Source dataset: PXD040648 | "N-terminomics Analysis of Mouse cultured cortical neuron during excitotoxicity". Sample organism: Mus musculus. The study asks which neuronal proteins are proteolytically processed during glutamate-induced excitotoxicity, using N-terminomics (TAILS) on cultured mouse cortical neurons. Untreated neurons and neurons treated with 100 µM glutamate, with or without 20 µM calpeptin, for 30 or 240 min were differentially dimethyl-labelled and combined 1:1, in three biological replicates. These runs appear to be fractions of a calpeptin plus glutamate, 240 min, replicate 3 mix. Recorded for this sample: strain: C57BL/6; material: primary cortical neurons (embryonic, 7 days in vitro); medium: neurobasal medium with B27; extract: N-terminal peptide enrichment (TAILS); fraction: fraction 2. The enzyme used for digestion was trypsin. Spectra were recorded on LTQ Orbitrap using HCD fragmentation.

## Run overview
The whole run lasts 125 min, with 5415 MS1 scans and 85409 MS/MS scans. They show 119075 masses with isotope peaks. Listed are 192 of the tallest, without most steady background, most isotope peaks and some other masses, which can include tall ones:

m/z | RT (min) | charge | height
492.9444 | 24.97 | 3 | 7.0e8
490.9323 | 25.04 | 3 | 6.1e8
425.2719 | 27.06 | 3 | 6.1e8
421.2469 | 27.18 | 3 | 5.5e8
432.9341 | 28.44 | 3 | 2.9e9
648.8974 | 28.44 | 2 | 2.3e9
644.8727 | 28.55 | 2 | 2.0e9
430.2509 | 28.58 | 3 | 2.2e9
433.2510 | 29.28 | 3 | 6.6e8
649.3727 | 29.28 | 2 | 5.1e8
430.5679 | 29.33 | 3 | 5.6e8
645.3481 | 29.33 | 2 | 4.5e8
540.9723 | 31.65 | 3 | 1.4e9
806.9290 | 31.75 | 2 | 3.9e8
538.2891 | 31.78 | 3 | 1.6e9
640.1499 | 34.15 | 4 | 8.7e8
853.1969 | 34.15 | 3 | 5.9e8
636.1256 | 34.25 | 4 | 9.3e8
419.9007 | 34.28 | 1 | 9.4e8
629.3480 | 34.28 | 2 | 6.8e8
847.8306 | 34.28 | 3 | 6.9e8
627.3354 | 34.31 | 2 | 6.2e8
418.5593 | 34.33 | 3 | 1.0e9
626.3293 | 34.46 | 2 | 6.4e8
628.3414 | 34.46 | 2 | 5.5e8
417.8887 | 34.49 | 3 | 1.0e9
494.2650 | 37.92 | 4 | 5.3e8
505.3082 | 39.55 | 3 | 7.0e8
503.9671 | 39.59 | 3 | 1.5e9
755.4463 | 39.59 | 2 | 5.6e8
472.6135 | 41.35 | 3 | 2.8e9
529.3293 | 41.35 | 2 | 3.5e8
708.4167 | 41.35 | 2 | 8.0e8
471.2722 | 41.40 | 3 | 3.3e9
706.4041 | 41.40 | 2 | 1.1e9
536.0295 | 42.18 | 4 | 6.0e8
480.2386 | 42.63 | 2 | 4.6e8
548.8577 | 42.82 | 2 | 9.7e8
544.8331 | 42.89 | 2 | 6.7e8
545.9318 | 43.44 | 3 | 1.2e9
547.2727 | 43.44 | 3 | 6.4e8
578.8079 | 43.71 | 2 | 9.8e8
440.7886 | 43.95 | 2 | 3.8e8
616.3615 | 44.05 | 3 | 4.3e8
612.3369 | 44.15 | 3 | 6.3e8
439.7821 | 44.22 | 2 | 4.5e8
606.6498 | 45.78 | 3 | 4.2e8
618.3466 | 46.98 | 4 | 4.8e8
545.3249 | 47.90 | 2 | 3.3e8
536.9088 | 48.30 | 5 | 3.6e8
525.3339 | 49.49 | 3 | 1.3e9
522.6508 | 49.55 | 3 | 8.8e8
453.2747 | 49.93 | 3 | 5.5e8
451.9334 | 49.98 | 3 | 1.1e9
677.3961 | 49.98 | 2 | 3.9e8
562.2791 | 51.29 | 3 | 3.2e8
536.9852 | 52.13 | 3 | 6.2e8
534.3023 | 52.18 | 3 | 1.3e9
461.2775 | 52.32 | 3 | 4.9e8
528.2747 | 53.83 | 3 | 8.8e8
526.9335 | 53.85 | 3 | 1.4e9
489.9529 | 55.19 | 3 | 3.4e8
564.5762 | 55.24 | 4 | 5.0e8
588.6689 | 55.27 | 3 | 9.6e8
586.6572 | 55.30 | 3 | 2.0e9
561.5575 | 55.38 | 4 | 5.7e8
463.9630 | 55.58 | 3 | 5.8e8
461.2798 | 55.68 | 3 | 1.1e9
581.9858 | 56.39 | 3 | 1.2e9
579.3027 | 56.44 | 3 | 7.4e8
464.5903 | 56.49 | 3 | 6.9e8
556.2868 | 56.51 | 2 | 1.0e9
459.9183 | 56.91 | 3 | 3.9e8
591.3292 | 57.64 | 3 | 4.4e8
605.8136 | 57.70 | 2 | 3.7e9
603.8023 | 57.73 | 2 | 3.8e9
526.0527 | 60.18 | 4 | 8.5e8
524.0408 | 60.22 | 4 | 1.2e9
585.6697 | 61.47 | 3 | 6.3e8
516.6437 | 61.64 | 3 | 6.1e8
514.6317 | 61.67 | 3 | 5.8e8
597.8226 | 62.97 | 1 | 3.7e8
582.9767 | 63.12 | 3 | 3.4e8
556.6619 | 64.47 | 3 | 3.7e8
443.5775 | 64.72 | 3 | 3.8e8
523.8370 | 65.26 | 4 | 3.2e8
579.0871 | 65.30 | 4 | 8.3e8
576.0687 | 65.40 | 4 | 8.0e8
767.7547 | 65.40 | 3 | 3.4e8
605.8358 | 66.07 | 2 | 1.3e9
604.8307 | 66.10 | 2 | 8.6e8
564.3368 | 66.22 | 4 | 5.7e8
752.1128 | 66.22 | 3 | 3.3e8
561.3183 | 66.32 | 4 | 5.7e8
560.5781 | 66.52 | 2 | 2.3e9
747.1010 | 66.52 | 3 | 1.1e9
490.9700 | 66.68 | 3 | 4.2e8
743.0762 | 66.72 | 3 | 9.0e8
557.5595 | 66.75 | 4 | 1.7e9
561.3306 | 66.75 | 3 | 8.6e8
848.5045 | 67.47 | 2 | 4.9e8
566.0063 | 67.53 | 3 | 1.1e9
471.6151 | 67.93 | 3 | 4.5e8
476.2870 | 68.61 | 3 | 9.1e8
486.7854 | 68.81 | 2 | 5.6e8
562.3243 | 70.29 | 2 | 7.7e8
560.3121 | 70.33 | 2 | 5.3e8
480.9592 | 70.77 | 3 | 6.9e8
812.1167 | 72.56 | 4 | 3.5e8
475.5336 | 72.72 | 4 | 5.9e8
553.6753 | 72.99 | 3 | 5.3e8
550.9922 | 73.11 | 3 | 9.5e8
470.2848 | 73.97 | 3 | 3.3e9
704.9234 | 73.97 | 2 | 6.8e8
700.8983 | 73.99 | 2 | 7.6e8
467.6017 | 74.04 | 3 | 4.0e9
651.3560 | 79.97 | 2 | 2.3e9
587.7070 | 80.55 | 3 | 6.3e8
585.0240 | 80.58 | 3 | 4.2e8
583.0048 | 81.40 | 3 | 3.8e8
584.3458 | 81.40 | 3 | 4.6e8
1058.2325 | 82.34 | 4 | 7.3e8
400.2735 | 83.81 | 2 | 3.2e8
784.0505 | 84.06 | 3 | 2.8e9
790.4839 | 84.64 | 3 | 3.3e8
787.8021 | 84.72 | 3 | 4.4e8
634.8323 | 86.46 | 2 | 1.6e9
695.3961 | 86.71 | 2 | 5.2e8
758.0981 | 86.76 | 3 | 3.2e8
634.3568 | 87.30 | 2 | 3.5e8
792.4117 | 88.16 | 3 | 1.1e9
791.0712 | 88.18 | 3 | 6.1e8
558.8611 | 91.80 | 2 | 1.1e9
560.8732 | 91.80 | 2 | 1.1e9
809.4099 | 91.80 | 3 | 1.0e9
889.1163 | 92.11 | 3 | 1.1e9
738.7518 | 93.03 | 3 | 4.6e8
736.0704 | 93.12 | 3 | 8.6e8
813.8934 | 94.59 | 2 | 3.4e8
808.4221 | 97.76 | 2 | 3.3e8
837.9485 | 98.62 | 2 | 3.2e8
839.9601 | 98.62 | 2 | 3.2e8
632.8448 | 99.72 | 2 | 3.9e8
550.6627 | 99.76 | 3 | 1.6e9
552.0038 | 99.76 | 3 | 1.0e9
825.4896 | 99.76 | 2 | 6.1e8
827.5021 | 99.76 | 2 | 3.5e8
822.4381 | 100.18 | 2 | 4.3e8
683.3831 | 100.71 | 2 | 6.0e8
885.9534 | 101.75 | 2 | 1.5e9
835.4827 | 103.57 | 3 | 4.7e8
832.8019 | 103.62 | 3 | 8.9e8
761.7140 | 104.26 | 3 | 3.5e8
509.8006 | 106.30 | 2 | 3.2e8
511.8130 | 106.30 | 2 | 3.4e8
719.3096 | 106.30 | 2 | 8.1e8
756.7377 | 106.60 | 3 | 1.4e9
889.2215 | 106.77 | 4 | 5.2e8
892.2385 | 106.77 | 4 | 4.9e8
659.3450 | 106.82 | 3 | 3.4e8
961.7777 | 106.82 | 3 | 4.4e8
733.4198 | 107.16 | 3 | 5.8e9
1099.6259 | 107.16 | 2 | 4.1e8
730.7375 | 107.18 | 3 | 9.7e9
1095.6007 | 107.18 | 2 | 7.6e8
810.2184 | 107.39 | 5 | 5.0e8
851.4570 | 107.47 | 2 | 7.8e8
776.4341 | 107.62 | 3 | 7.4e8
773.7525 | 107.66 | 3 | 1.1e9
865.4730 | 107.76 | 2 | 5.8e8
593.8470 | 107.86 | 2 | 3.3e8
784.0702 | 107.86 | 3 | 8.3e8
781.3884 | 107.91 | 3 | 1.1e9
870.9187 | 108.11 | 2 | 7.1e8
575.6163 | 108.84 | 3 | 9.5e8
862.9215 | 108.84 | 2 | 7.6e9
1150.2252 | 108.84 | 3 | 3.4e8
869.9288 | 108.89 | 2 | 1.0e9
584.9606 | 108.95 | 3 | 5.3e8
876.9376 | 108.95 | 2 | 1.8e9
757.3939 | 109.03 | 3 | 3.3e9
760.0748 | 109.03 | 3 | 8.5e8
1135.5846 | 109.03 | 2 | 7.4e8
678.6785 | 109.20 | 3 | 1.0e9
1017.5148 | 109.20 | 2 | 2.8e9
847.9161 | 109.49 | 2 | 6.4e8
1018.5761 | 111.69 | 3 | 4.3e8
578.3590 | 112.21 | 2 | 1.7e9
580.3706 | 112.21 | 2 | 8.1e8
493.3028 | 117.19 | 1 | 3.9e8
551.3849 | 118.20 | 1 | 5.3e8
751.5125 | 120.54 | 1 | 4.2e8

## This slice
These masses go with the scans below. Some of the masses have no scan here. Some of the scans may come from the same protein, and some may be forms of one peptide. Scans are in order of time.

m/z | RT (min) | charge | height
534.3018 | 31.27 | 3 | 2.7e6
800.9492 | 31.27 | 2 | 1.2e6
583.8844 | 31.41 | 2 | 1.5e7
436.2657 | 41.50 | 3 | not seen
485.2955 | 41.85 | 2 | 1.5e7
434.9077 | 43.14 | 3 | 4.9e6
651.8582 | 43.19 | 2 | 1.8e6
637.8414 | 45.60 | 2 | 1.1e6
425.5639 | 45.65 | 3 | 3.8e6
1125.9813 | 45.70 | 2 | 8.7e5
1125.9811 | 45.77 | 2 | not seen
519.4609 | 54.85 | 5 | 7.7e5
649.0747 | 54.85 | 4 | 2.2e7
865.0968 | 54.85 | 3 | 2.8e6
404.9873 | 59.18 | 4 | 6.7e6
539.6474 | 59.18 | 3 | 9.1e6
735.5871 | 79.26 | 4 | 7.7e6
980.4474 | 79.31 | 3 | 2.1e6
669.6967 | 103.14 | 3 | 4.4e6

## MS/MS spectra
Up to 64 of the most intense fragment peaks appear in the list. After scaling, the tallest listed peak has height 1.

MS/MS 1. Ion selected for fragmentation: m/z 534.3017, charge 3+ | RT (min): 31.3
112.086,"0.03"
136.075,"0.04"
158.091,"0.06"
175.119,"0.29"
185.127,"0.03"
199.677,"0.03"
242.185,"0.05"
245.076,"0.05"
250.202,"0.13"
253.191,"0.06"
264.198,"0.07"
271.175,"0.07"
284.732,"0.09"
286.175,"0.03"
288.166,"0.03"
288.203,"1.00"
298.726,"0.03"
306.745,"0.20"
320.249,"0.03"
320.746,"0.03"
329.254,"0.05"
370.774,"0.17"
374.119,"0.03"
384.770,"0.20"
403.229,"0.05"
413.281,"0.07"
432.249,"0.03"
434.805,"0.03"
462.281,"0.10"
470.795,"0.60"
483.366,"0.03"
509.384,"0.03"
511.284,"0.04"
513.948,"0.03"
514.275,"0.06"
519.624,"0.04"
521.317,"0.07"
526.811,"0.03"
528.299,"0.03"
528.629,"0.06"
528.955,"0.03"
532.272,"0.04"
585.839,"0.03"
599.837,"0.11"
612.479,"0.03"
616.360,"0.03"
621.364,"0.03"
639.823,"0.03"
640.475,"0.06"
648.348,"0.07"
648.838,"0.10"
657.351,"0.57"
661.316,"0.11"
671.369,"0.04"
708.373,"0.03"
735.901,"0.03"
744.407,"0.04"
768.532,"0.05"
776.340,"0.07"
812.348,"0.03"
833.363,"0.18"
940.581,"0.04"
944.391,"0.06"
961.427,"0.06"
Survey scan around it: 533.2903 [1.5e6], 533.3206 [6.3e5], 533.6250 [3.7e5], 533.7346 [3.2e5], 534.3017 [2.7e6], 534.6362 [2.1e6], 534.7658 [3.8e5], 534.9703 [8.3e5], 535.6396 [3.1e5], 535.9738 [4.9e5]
Proposed peptides:
* IK[+28.0313]K[+28.0313]TIQGDEEDLR (confidence 80%)
From: Alpha-soluble NSF attachment protein (Napa, Q9DB05), if the peptide is right
Peak annotations: imm R-NH3 112.086 | y1-NH3 158.091 | y1 175.119 | int DE 245.076 | b2-NH3 253.191 | b4++ 264.198 | y2-NH3 271.175 | y2 288.203 | int DEE 374.119 | b6++ 384.770 | y3 403.229 | b7++ 413.281 | b8-NH3++ 462.281 | b8++ 470.795 | b4-H2O 509.384 | prec-H2O+++ 528.299 | prec-NH3+++ 528.629 | y4 532.272 | b10++ 599.837 | a5 612.479 | b5 640.475 | b11-H2O++ 648.348 | b11-NH3++ 648.838 | b11++ 657.351 | y5 661.316 | y12++ 744.407 | b6 768.532 | y6 776.340 | y7 833.363 | b8 940.581 | y8-NH3 944.391 | y8 961.427

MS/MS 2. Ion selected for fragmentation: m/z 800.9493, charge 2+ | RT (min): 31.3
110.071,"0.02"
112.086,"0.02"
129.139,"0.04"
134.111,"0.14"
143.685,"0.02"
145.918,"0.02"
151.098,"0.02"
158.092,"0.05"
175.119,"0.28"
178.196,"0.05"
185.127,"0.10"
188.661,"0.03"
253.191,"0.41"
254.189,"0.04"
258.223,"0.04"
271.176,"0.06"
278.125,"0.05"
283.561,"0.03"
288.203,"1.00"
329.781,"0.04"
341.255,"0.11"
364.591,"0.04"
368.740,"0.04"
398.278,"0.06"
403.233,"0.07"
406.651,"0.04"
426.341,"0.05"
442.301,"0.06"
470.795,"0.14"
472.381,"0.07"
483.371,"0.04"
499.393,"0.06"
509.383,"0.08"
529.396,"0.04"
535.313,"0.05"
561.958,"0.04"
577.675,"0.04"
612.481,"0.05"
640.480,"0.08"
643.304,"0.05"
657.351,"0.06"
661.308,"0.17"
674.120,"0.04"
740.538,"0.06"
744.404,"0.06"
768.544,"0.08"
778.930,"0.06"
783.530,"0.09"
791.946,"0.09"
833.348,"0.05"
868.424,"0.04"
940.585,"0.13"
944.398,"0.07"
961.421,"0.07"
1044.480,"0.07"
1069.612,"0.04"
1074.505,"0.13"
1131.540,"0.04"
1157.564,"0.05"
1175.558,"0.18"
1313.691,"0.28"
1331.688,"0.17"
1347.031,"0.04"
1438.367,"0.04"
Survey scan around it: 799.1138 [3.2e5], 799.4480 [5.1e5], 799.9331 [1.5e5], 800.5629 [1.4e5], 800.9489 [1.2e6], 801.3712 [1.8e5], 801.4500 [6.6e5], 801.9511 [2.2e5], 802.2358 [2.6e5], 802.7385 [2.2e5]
Proposed peptides:
* IK[+28.0313]K[+28.0313]TIQGDEEDLR (confidence 90%)
From: Alpha-soluble NSF attachment protein (Napa, Q9DB05)
Peak annotations: imm R-NH3 112.086 | y1-NH3 158.092 | y1 175.119 | b2-NH3 253.191 | y2-NH3 271.176 | y2 288.203 | y3 403.233 | b3 426.341 | b8++ 470.795 | b4-H2O 509.383 | b9++ 535.313 | a5 612.481 | b5 640.480 | y5-H2O 643.304 | b11++ 657.351 | y5 661.308 | a6 740.538 | y12++ 744.404 | b6 768.544 | prec-H2O++ 791.946 | y7 833.348 | b8 940.585 | y8-NH3 944.398 | y8 961.421 | b9 1069.612 | y9 1074.505 | y10-H2O 1157.564 | y10 1175.558 | b11 1313.691 | y11 1331.688

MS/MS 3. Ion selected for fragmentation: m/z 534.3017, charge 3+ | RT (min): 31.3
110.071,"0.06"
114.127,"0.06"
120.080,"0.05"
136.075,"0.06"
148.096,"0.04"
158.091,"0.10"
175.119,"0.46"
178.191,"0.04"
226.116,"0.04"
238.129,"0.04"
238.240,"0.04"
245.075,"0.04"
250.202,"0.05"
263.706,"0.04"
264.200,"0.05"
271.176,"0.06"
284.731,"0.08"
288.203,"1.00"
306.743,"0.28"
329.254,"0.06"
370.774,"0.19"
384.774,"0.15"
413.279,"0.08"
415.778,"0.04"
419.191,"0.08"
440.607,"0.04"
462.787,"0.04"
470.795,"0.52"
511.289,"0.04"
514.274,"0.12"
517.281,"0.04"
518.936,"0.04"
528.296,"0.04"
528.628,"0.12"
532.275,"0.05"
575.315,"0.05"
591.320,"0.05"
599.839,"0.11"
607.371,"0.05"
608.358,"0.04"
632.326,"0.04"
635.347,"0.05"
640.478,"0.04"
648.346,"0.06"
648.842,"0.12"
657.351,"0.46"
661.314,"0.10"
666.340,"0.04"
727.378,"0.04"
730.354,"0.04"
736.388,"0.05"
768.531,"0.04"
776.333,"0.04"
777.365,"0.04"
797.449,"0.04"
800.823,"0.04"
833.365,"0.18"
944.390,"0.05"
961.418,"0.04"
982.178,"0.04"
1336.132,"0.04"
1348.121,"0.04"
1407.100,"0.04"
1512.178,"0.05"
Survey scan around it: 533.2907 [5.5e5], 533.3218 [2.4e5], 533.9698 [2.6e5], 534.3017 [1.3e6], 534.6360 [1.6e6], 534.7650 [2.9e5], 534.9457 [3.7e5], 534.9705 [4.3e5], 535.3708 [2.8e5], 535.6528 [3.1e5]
The same neutral mass as scan 2, at another charge and at about the same time. Recurring here: scan 2's b6, b8++, b11++, y1, y2, y5, y7 and y8.
Proposed peptides:
* IK[+28.0313]K[+28.0313]TIQGDEEDLR (confidence 85%)
From: Alpha-soluble NSF attachment protein (Napa, Q9DB05)
Peak annotations: y1-NH3 158.091 | y1 175.119 | int DE 245.075 | b4++ 264.200 | y2-NH3 271.176 | y2 288.203 | b6++ 384.774 | b7++ 413.279 | b8++ 470.795 | prec-H2O+++ 528.296 | prec-NH3+++ 528.628 | y4 532.275 | b10-NH3++ 591.320 | b10++ 599.839 | b5 640.478 | b11-H2O++ 648.346 | b11-NH3++ 648.842 | b11++ 657.351 | y5 661.314 | y11++ 666.340 | b6 768.531 | y6 776.333 | y7 833.365 | y8-NH3 944.390 | y8 961.418

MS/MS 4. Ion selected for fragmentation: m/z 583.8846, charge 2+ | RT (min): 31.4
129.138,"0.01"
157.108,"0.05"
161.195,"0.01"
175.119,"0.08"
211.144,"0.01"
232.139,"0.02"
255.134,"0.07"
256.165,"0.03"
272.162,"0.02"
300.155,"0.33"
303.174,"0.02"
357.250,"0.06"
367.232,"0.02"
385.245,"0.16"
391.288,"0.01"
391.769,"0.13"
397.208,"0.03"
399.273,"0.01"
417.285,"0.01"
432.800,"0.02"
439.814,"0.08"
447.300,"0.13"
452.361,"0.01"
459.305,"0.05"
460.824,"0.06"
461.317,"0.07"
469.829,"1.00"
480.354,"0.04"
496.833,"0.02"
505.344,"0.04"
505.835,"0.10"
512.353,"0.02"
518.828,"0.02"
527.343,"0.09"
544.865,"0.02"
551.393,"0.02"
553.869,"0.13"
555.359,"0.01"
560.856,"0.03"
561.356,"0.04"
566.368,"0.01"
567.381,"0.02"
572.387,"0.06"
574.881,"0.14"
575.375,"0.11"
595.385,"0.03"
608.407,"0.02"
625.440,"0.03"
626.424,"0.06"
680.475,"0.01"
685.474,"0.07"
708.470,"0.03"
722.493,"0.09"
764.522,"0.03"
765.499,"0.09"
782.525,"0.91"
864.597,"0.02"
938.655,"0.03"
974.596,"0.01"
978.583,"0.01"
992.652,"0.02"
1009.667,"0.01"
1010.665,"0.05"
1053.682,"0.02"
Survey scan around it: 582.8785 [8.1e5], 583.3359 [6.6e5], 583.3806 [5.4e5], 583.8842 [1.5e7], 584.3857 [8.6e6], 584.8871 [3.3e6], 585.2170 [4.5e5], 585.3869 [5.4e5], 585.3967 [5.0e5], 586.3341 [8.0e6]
Proposed peptides:
* IDK[+28.0313]PILK[+28.0313]AGR (confidence 90%)
From: Large ribosomal subunit protein uL2 (Rpl8, P62918)
Peak annotations: y1-H2O 157.108 | y1 175.119 | int PI 211.144 | y2 232.139 | int DK[+28.0313] 272.162 | y3 303.174 | a3 357.250 | b3-H2O 367.232 | b3 385.245 | y7++ 391.769 | b7++ 432.800 | y4 459.305 | y8-NH3++ 461.317 | y8++ 469.829 | int K[+28.0313]PIL 480.354 | b9++ 496.833 | y9-NH3++ 518.828 | y9++ 527.343 | int PILK[+28.0313]A 551.393 | y5-NH3 555.359 | y5 572.387 | prec-H2O++ 574.881 | prec-NH3++ 575.375 | b5 595.385 | a6 680.475 | y6 685.474 | b6 708.470 | y7-NH3 765.499 | y7 782.525 | b7 864.597 | y8 938.655 | b9 992.652 | y9 1053.682

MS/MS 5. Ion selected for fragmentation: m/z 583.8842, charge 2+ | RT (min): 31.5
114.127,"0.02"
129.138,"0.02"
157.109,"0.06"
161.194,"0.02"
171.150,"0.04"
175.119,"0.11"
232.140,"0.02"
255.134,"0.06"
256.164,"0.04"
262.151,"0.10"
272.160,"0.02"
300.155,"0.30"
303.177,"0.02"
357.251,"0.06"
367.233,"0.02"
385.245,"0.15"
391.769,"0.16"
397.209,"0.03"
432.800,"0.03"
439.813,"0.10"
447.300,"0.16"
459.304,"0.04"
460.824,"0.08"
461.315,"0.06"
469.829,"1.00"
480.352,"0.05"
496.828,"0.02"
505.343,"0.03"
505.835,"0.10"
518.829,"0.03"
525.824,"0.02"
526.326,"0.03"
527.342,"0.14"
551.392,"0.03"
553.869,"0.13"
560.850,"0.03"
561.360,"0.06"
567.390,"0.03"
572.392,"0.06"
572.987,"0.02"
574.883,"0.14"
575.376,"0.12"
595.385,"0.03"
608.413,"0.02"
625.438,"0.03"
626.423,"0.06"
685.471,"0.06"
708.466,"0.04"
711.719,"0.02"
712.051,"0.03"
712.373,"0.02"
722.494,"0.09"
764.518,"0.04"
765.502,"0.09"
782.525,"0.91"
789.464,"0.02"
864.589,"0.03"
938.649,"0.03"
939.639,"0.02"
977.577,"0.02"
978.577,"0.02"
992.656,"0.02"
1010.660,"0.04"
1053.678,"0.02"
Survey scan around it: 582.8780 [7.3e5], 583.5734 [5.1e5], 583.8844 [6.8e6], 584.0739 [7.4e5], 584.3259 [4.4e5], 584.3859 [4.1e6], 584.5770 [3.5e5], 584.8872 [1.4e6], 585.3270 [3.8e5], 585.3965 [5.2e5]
The same precursor as scan 4 and at about the same time. Recurring here: that scan's y5, y6, y7, y7++, y8, y8++, y9 and y9++.
Proposed peptides:
* IDK[+28.0313]PILK[+28.0313]AGR (confidence 90%)
From: Large ribosomal subunit protein uL2 (Rpl8, P62918)
Peak annotations: y1-H2O 157.109 | y1 175.119 | y2 232.140 | int DK[+28.0313] 272.160 | y3 303.177 | a3 357.251 | b3-H2O 367.233 | b3 385.245 | y7++ 391.769 | b7++ 432.800 | y4 459.304 | y8-NH3++ 461.315 | y8++ 469.829 | int K[+28.0313]PIL 480.352 | b9++ 496.828 | y9-NH3++ 518.829 | y9++ 527.342 | int PILK[+28.0313]A 551.392 | a5 567.390 | y5 572.392 | prec-H2O++ 574.883 | prec-NH3++ 575.376 | b5 595.385 | int PILK[+28.0313]AG 608.413 | y6 685.471 | b6 708.466 | y7-NH3 765.502 | y7 782.525 | b7 864.589 | y8 938.649 | b9 992.656 | y9 1053.678

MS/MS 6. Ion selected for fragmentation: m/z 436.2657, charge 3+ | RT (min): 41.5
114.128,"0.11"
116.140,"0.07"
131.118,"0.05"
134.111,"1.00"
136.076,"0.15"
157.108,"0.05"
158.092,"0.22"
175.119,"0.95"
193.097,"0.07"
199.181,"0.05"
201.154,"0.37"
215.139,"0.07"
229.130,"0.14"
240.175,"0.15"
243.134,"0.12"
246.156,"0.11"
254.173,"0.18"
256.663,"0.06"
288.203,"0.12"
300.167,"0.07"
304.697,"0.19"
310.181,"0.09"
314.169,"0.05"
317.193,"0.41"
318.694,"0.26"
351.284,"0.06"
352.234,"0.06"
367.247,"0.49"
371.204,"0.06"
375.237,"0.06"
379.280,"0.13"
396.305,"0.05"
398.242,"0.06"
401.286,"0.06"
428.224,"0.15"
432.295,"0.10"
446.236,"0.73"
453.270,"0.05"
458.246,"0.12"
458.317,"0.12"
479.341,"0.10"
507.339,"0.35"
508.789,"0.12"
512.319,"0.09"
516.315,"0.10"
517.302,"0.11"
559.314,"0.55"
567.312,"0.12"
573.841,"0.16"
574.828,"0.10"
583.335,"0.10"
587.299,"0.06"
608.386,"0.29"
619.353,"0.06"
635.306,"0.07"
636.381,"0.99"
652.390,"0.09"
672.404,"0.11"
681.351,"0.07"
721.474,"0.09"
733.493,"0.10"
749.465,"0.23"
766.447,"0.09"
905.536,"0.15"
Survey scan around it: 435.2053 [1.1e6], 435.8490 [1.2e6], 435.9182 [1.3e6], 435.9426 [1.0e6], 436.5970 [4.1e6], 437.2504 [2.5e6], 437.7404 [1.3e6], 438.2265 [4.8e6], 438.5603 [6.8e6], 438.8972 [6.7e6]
Proposed peptides: no confident match

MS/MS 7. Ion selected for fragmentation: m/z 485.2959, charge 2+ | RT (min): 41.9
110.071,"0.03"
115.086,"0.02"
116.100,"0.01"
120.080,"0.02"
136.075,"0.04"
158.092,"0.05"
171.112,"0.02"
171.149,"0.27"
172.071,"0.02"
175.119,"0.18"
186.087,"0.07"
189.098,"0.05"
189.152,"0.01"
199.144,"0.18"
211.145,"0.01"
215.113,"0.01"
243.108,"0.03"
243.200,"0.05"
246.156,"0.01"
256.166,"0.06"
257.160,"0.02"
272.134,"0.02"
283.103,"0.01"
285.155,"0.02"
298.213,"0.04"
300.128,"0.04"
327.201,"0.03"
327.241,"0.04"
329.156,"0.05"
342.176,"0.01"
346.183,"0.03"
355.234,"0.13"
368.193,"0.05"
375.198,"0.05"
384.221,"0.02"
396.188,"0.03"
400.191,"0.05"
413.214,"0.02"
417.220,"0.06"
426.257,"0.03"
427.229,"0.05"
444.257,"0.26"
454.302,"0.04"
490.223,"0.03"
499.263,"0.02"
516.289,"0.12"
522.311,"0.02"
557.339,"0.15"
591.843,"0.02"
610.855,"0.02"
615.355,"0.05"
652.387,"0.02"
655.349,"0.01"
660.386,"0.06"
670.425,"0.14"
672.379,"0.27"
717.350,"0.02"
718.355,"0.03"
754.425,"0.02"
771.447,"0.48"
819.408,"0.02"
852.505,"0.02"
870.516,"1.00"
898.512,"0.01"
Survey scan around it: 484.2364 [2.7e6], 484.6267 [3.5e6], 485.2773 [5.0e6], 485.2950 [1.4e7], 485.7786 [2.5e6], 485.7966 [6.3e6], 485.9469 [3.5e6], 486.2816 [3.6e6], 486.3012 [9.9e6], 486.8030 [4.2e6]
Proposed peptides:
* [+28.0313]-AVVGVVAGGGR (confidence 90%)
From: Large ribosomal subunit protein uL2 (Rpl8, P62918)
Peak annotations: y1-NH3 158.092 | int VA 171.112 | a2 171.149 | int GGG 172.071 | y1 175.119 | int AGG 186.087 | b2 199.144 | y2-NH3 215.113 | int AGGG 243.108 | int VVG 256.166 | y3-NH3 272.134 | int VAGG 285.155 | b3 298.213 | int GVVA 327.201 | a4 327.241 | y4-NH3 329.156 | y4 346.183 | b4 355.234 | y5-NH3 400.191 | y5 417.220 | b5 454.302 | y6-NH3 499.263 | y6 516.289 | y7 615.355 | y8-NH3 655.349 | y8 672.379 | y9-NH3 754.425 | y9 771.447 | y10 870.516

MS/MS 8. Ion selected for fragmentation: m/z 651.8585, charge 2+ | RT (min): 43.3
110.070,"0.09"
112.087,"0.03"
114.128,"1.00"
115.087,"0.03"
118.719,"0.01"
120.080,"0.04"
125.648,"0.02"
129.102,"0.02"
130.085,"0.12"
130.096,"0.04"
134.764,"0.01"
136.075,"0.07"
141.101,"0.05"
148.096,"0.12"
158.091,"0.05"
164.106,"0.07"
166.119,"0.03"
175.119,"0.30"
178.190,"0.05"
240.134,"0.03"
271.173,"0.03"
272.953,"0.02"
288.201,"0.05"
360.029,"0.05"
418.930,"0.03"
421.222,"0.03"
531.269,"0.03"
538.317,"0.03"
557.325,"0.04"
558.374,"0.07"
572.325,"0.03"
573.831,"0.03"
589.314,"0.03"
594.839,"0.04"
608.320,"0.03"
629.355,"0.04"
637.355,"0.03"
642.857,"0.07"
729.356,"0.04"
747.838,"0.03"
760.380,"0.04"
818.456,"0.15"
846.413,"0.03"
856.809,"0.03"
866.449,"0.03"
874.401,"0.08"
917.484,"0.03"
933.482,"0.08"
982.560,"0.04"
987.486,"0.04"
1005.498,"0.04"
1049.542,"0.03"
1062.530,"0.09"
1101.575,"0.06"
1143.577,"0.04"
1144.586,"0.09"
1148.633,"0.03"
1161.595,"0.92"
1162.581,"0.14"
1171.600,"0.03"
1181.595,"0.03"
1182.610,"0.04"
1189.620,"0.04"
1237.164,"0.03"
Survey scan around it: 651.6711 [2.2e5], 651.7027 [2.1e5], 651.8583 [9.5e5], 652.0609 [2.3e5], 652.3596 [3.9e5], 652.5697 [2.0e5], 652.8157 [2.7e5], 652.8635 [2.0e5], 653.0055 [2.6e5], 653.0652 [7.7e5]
Proposed peptides:
* [+28.0313]-LVEDMENK[+28.0313]IR (confidence 90%)
From: F-actin-capping protein subunit beta (Capzb, P47757)
Peak annotations: imm R-NH3 112.087 | a1 114.128 | y1-NH3 158.091 | y1 175.119 | y2-NH3 271.173 | y2 288.201 | y4 558.374 | prec-H2O++ 642.857 | y6 818.456 | y7 933.482 | y8 1062.530 | y9-H2O 1143.577 | y9 1161.595

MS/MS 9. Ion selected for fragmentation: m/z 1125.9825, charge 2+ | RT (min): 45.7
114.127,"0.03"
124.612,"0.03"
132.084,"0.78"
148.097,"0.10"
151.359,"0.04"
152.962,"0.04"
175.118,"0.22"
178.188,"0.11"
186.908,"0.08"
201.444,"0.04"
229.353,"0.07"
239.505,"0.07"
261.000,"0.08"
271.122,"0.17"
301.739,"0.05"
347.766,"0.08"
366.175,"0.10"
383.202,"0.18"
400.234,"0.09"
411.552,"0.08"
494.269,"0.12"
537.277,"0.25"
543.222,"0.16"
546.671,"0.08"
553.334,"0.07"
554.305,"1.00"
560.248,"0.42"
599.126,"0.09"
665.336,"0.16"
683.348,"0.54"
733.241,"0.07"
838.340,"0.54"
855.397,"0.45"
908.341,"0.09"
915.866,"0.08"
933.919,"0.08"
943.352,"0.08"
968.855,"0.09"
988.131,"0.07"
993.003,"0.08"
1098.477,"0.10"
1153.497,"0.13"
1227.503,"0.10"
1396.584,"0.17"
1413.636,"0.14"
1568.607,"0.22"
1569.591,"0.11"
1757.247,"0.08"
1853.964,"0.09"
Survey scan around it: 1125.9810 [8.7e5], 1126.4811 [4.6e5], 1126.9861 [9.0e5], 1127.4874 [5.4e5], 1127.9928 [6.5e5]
Proposed peptides:
* MR[+28.0313]EDYDSVEQDGDEPGPQR (confidence 55%)
From: RNA-binding protein 8A (Rbm8a, Q9CWZ3), if the peptide is right
Peak annotations: y1 175.118 | y3-NH3 383.202 | y3 400.234 | y5-NH3 537.277 | b4-NH3 543.222 | y5 554.305 | b4 560.248 | y6-H2O 665.336 | y6 683.348 | b6 838.340 | y8 855.397 | b7-NH3 908.341 | y10 1098.477 | b9 1153.497 | y11 1227.503 | b11 1396.584 | y13 1413.636 | b13 1568.607

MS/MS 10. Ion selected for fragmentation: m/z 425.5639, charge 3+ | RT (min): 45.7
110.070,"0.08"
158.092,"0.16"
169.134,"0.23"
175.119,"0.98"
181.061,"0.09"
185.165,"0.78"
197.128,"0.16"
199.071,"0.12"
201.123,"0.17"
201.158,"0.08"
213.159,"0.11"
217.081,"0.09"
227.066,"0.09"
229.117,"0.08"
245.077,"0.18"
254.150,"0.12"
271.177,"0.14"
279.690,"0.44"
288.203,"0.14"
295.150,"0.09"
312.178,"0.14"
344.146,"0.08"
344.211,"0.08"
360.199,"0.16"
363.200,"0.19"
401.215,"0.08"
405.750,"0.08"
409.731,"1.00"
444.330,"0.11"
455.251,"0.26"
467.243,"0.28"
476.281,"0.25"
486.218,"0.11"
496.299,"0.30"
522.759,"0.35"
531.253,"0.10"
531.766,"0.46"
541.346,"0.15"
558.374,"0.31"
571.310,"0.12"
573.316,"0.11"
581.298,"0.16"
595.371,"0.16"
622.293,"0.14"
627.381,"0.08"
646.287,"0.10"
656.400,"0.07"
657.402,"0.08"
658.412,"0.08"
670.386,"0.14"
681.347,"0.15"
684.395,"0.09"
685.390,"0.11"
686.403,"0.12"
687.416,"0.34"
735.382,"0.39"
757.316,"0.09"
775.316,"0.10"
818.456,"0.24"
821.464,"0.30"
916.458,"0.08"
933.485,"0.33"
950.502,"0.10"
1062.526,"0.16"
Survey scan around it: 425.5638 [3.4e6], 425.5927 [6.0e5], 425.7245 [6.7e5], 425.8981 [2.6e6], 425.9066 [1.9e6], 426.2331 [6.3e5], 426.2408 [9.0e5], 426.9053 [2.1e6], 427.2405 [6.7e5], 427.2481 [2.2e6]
Compared with scan 8, this peptide measures about 28.03 Da lighter. Recurring here: that scan's y1, y2, y4, y6, y7 and y8.
Proposed peptides:
* LVEDMENK[+28.0313]IR (confidence 90%)
From: F-actin-capping protein subunit beta (Capzb, P47757)
Peak annotations: y1-NH3 158.092 | y1 175.119 | a2 185.165 | int VE-CO 201.123 | b2 213.159 | int ED-CO 217.081 | int ED-H2O 227.066 | int VE 229.117 | int ED 245.077 | y2-NH3 271.177 | y4++ 279.690 | y2 288.203 | int VED 344.146 | y5++ 344.211 | y6-NH3++ 401.215 | y6++ 409.731 | y3 444.330 | y7++ 467.243 | y8-H2O++ 522.759 | y8++ 531.766 | y4-NH3 541.346 | y4 558.374 | y9++ 581.298 | y5-NH3 670.386 | y5 687.416 | y6 818.456 | y7-NH3 916.458 | y7 933.485 | y8 1062.526

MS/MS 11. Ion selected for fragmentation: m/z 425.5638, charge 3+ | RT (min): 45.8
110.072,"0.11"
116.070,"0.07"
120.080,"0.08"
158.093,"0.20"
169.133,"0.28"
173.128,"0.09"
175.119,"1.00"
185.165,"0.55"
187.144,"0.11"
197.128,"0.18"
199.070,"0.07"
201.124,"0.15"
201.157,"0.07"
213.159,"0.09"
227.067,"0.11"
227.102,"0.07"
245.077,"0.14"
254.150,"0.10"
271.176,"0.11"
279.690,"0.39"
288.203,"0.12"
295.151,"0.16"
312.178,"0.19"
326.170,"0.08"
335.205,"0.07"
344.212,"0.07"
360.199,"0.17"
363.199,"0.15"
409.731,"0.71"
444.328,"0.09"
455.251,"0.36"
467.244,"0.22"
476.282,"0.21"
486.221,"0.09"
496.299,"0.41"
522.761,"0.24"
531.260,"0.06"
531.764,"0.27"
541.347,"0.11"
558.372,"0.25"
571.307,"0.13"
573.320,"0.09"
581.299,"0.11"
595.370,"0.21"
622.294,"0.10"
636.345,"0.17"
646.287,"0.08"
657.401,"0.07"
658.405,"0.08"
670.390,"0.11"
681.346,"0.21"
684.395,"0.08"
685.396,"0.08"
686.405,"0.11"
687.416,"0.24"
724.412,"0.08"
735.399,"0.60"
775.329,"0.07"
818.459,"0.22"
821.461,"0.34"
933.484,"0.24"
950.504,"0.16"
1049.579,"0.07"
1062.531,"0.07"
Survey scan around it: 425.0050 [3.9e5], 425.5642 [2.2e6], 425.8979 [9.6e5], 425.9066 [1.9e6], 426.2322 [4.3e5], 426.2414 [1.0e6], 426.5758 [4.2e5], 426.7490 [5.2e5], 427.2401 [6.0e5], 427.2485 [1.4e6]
The same precursor as scan 10 and at about the same time. Recurring here: scan 10's y5++, y6, y6++, y7, y7++, y8, y8++ and y9++.
Proposed peptides:
* LVEDMENK[+28.0313]IR (confidence 90%)
From: F-actin-capping protein subunit beta (Capzb, P47757)
Peak annotations: y1-NH3 158.093 | y1 175.119 | a2 185.165 | b2 213.159 | int ED-H2O 227.067 | int ED 245.077 | y2-NH3 271.176 | y4++ 279.690 | y2 288.203 | y5-H2O++ 335.205 | y5++ 344.212 | y6++ 409.731 | y3 444.328 | y7++ 467.244 | y8-H2O++ 522.761 | int MENK[+28.0313] 531.260 | y8++ 531.764 | y4-NH3 541.347 | y4 558.372 | y9++ 581.299 | y5-NH3 670.390 | y5 687.416 | y6 818.459 | y7 933.484 | y8 1062.531

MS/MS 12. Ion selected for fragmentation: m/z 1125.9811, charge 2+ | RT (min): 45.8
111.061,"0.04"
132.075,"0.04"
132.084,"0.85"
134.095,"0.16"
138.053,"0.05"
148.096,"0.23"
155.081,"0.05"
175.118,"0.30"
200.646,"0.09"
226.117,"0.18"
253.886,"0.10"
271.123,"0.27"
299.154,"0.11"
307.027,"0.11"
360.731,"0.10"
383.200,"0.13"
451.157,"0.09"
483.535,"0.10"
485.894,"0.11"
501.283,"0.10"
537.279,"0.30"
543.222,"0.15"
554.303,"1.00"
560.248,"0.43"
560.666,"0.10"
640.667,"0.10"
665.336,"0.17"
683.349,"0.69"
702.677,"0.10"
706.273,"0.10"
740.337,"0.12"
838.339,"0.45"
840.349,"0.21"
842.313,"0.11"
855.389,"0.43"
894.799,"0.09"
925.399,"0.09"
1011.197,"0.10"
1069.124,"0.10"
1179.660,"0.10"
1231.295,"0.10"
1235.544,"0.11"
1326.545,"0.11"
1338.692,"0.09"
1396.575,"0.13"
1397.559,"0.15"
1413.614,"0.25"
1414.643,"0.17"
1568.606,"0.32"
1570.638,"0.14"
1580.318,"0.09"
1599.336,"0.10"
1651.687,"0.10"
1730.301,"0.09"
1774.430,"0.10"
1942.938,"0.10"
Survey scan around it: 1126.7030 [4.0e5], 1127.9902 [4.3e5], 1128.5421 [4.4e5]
Proposed peptides:
* [+28.0313]-MREDYDSVEQDGDEPGPQR (confidence 40%)
From: RNA-binding protein 8A (Rbm8a, Q9CWZ3), if the peptide is right
Peak annotations: a1 132.084 | int PG 155.081 | y1 175.118 | int PQ 226.117 | b2-NH3 299.154 | y3-NH3 383.200 | y5-NH3 537.279 | b4-NH3 543.222 | y5 554.303 | b4 560.248 | y6-H2O 665.336 | y6 683.349 | b5-NH3 706.273 | b6 838.339 | y8 855.389 | b11 1396.575 | y13 1413.614 | b13 1568.606

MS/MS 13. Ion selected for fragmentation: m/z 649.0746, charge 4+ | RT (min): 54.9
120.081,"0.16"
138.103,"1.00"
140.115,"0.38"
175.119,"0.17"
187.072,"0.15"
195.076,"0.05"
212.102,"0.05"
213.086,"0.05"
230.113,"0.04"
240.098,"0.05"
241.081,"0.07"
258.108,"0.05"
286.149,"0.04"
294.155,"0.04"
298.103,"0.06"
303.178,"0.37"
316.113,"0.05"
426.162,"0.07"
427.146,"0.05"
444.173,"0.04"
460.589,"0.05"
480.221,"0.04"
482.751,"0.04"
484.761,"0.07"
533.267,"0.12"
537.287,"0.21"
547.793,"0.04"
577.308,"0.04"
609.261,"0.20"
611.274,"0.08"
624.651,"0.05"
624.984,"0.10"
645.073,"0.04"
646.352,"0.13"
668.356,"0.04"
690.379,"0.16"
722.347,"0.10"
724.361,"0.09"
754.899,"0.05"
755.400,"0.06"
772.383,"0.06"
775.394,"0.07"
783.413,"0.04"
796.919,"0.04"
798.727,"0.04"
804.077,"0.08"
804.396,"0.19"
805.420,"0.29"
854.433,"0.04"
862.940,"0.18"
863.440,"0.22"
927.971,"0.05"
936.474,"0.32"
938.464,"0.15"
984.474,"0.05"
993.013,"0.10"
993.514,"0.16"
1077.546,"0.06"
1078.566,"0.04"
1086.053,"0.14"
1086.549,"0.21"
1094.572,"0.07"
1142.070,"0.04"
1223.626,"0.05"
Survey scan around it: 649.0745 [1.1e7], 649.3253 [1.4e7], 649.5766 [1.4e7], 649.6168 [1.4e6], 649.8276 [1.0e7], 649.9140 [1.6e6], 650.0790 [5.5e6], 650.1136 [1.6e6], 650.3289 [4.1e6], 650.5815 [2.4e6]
Proposed peptides:
* [+28.0313]-HQEGEIFDTEK[+28.0313]EK[+28.0313]YEITEQR (confidence 90%)
From: Large ribosomal subunit protein eL6 (Rpl6, P47911)
Peak annotations: imm F 120.081 | a1 138.103 | y1 175.119 | int EG 187.072 | b3++ 212.102 | int QE-CO 230.113 | int QE-H2O 240.098 | int QE 258.108 | y2-NH3 286.149 | b2 294.155 | int EGE-H2O 298.103 | y2 303.178 | int EGE 316.113 | int QEGE 444.173 | y10+++ 460.589 | b4 480.221 | y4 533.267 | y12+++ 537.287 | y8++ 547.793 | b5 609.261 | y14+++ 624.651 | y14+++ isotope 624.984 | y5 646.352 | y10++ 690.379 | b6 722.347 | y17+++ 724.361 | y11++ 754.899 | y11++ isotope 755.400 | y6 775.394 | y12-NH3++ 796.919 | y12++ 805.420 | y13-NH3++ 854.433 | y13++ 862.940 | y13++ isotope 863.440 | y14-NH3++ 927.971 | y14++ 936.474 | y7 938.464 | y15++ 993.013 | y15++ isotope 993.514 | y8-NH3 1077.546 | y17++ 1086.053 | y17++ isotope 1086.549 | y8 1094.572 | y18-NH3++ 1142.070 | y9 1223.626

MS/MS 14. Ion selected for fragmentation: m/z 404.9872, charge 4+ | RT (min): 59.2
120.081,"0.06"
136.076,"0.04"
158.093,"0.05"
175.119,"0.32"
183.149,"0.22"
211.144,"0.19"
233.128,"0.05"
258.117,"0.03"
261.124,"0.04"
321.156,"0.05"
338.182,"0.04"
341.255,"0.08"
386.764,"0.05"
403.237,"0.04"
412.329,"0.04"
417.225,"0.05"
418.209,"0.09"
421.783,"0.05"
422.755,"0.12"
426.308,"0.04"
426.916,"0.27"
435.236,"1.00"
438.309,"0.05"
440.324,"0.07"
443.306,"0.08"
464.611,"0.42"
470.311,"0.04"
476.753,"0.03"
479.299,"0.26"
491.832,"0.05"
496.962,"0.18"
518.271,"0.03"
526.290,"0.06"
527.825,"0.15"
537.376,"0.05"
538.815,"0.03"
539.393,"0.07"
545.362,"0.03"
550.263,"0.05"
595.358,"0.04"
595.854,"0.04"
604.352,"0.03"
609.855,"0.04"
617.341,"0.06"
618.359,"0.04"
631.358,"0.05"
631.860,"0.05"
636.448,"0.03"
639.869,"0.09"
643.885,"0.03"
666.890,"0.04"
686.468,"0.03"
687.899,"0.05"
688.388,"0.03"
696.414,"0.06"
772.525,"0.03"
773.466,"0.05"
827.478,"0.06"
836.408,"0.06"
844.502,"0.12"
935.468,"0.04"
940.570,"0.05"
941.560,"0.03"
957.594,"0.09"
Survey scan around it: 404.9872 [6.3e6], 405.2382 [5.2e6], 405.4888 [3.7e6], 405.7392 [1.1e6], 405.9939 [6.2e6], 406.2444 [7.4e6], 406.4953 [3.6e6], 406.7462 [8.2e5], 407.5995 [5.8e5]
Proposed peptides:
* GAPLAK[+28.0313]VVFRDPYR (confidence 90%)
From: Large ribosomal subunit protein uL2 (Rpl8, P62918)
Peak annotations: imm F 120.081 | imm Y 136.076 | y1-NH3 158.093 | y1 175.119 | int PL-CO 183.149 | int PL 211.144 | int PY-CO 233.128 | int PY 261.124 | y2-NH3 321.156 | y2 338.182 | int LAK[+28.0313] 341.255 | y9+++ 403.237 | y3-H2O 417.225 | y3-NH3 418.209 | int AK[+28.0313]VV 426.308 | y10+++ 426.916 | y3 435.236 | int PLAK[+28.0313] 438.309 | int LAK[+28.0313]V 440.324 | y11+++ 464.611 | y7++ 476.753 | y12+++ 496.962 | int VFRD 518.271 | y8++ 526.290 | int PLAK[+28.0313]V 537.376 | y4 550.263 | y9++ 604.352 | y10-NH3++ 631.358 | y10-NH3++ isotope 631.860 | int PLAK[+28.0313]VV 636.448 | y10++ 639.869 | y11-NH3++ 687.899 | y11++ 696.414 | y6-NH3 836.408 | y7-NH3 935.468

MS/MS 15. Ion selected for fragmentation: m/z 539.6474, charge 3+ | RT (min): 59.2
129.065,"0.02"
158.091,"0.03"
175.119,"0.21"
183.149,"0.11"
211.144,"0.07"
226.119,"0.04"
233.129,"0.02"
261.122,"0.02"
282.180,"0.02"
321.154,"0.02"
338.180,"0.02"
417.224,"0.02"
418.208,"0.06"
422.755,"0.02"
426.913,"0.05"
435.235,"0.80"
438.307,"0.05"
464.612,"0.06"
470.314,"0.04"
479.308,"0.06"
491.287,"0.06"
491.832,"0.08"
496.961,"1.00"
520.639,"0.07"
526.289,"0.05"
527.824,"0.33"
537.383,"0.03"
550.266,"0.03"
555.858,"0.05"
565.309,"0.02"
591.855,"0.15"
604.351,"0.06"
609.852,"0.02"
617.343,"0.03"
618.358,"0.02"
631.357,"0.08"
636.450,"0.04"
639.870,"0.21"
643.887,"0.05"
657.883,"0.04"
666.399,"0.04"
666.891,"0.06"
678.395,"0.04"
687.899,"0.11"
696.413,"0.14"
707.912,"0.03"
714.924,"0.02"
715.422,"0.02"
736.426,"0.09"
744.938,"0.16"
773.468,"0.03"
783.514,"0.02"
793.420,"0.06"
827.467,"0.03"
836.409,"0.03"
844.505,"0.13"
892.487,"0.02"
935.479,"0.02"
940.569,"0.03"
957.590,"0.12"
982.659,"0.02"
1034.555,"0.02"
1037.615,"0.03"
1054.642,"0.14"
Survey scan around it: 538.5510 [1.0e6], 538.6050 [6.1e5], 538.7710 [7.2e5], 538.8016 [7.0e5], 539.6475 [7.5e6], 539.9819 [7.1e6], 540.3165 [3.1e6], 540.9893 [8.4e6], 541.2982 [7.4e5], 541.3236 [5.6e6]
The same neutral mass as scan 14, at another charge and at about the same time. Recurring here: that scan's y3, y4, y8++, y9++, y10++, y11++, y11+++ and y12+++.
Proposed peptides:
* GAPLAK[+28.0313]VVFRDPYR (confidence 90%)
From: Large ribosomal subunit protein uL2 (Rpl8, P62918)
Peak annotations: b2 129.065 | y1-NH3 158.091 | y1 175.119 | int PL-CO 183.149 | int PL 211.144 | b3 226.119 | int PY-CO 233.129 | int PY 261.122 | int APL 282.180 | y2-NH3 321.154 | y2 338.180 | y3-H2O 417.224 | y3-NH3 418.208 | y3 435.235 | int PLAK[+28.0313] 438.307 | y11+++ 464.612 | y12+++ 496.961 | y13+++ 520.639 | y8++ 526.289 | y4 550.266 | b11++ 591.855 | y9++ 604.351 | y10-NH3++ 631.357 | y10++ 639.870 | y11-NH3++ 687.899 | y11++ 696.413 | y12-NH3++ 736.426 | y12++ 744.938 | y6-NH3 836.409 | y7-NH3 935.479

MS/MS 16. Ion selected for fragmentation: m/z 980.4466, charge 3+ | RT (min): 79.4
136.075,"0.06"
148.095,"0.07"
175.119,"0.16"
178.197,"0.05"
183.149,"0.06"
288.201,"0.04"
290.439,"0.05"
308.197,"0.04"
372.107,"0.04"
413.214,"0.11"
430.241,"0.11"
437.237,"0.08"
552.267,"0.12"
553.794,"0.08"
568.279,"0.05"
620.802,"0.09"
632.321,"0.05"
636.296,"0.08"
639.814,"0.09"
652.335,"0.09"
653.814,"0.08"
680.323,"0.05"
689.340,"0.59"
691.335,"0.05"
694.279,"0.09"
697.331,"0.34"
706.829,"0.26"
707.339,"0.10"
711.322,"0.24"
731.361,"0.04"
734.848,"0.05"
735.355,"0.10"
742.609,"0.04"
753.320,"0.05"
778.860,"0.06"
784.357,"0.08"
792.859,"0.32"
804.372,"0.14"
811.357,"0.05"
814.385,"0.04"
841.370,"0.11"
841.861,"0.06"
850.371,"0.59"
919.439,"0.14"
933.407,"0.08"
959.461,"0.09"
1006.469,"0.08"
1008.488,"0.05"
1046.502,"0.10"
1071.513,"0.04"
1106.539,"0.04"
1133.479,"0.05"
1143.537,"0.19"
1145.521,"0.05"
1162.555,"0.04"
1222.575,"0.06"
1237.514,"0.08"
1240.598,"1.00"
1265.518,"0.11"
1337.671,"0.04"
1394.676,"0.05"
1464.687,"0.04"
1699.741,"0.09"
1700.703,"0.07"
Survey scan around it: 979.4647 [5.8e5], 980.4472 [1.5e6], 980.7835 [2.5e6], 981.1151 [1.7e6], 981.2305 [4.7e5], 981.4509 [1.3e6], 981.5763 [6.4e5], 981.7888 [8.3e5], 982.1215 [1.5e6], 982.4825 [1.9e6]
Proposed peptides:
* DGDSYRSPWSNK[+28.0313]YDPPLEDGAMPSAR (confidence 90%)
From: F-actin-capping protein subunit beta (Capzb, P47757)
Peak annotations: imm Y 136.075 | y1 175.119 | int PPL 308.197 | y4-NH3 413.214 | y4 430.241 | int PPLE 437.237 | int PPLED 552.267 | y12++ 620.802 | y6 632.321 | y7 689.340 | b6 694.279 | b12++ 711.322 | b13++ 792.859 | y8 804.372 | b14-H2O++ 841.370 | b14-NH3++ 841.861 | b14++ 850.371 | y9 933.407 | y10 1046.502 | y19-NH3++ 1071.513 | y11 1143.537 | y12-H2O 1222.575 | y12 1240.598 | b11 1265.518 | b14 1699.741

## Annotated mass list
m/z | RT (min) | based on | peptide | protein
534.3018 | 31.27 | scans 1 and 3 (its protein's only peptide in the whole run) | IK[+28.0313]K[+28.0313]TIQGDEEDLR | Napa (rests on one peptide)
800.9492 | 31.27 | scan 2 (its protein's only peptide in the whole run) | IK[+28.0313]K[+28.0313]TIQGDEEDLR | Napa (rests on one peptide)
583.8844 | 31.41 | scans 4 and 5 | IDK[+28.0313]PILK[+28.0313]AGR | Rpl8
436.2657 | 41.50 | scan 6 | no label | -
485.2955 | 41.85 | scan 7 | [+28.0313]-AVVGVVAGGGR | Rpl8
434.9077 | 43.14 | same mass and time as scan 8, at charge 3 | [+28.0313]-LVEDMENK[+28.0313]IR | Capzb
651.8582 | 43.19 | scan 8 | [+28.0313]-LVEDMENK[+28.0313]IR | Capzb
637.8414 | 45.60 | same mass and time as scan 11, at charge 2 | LVEDMENK[+28.0313]IR | Capzb
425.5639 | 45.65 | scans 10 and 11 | LVEDMENK[+28.0313]IR | Capzb
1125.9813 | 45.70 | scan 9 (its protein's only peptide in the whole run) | MR[+28.0313]EDYDSVEQDGDEPGPQR (uncertain) | Rbm8a, if the peptide is right (rests on one peptide)
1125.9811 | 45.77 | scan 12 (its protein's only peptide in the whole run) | [+28.0313]-MREDYDSVEQDGDEPGPQR (only a guess) | Rbm8a, if the peptide is right (rests on one peptide)
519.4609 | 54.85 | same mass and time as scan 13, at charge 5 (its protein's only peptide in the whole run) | [+28.0313]-HQEGEIFDTEK[+28.0313]EK[+28.0313]YEITEQR | Rpl6 (rests on one peptide)
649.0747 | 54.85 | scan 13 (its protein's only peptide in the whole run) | [+28.0313]-HQEGEIFDTEK[+28.0313]EK[+28.0313]YEITEQR | Rpl6 (rests on one peptide)
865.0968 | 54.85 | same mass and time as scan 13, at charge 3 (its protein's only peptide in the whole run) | [+28.0313]-HQEGEIFDTEK[+28.0313]EK[+28.0313]YEITEQR | Rpl6 (rests on one peptide)
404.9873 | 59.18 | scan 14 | GAPLAK[+28.0313]VVFRDPYR | Rpl8
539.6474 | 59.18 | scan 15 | GAPLAK[+28.0313]VVFRDPYR | Rpl8
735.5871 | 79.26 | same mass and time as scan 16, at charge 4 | DGDSYRSPWSNK[+28.0313]YDPPLEDGAMPSAR | Capzb
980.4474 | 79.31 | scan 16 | DGDSYRSPWSNK[+28.0313]YDPPLEDGAMPSAR | Capzb
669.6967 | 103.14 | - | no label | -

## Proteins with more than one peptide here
- Scans 4, 5, 7, 14 and 15: 3 peptides of Large ribosomal subunit protein uL2 (Rpl8, P62918). These scans cover residues 55-68 and 164-184 of its 257 residues.
- Scans 8, 10, 11 and 16: 2 peptides of F-actin-capping protein subunit beta (Capzb, P47757). These scans cover residues 67-92 and 216-225 of its 277 residues.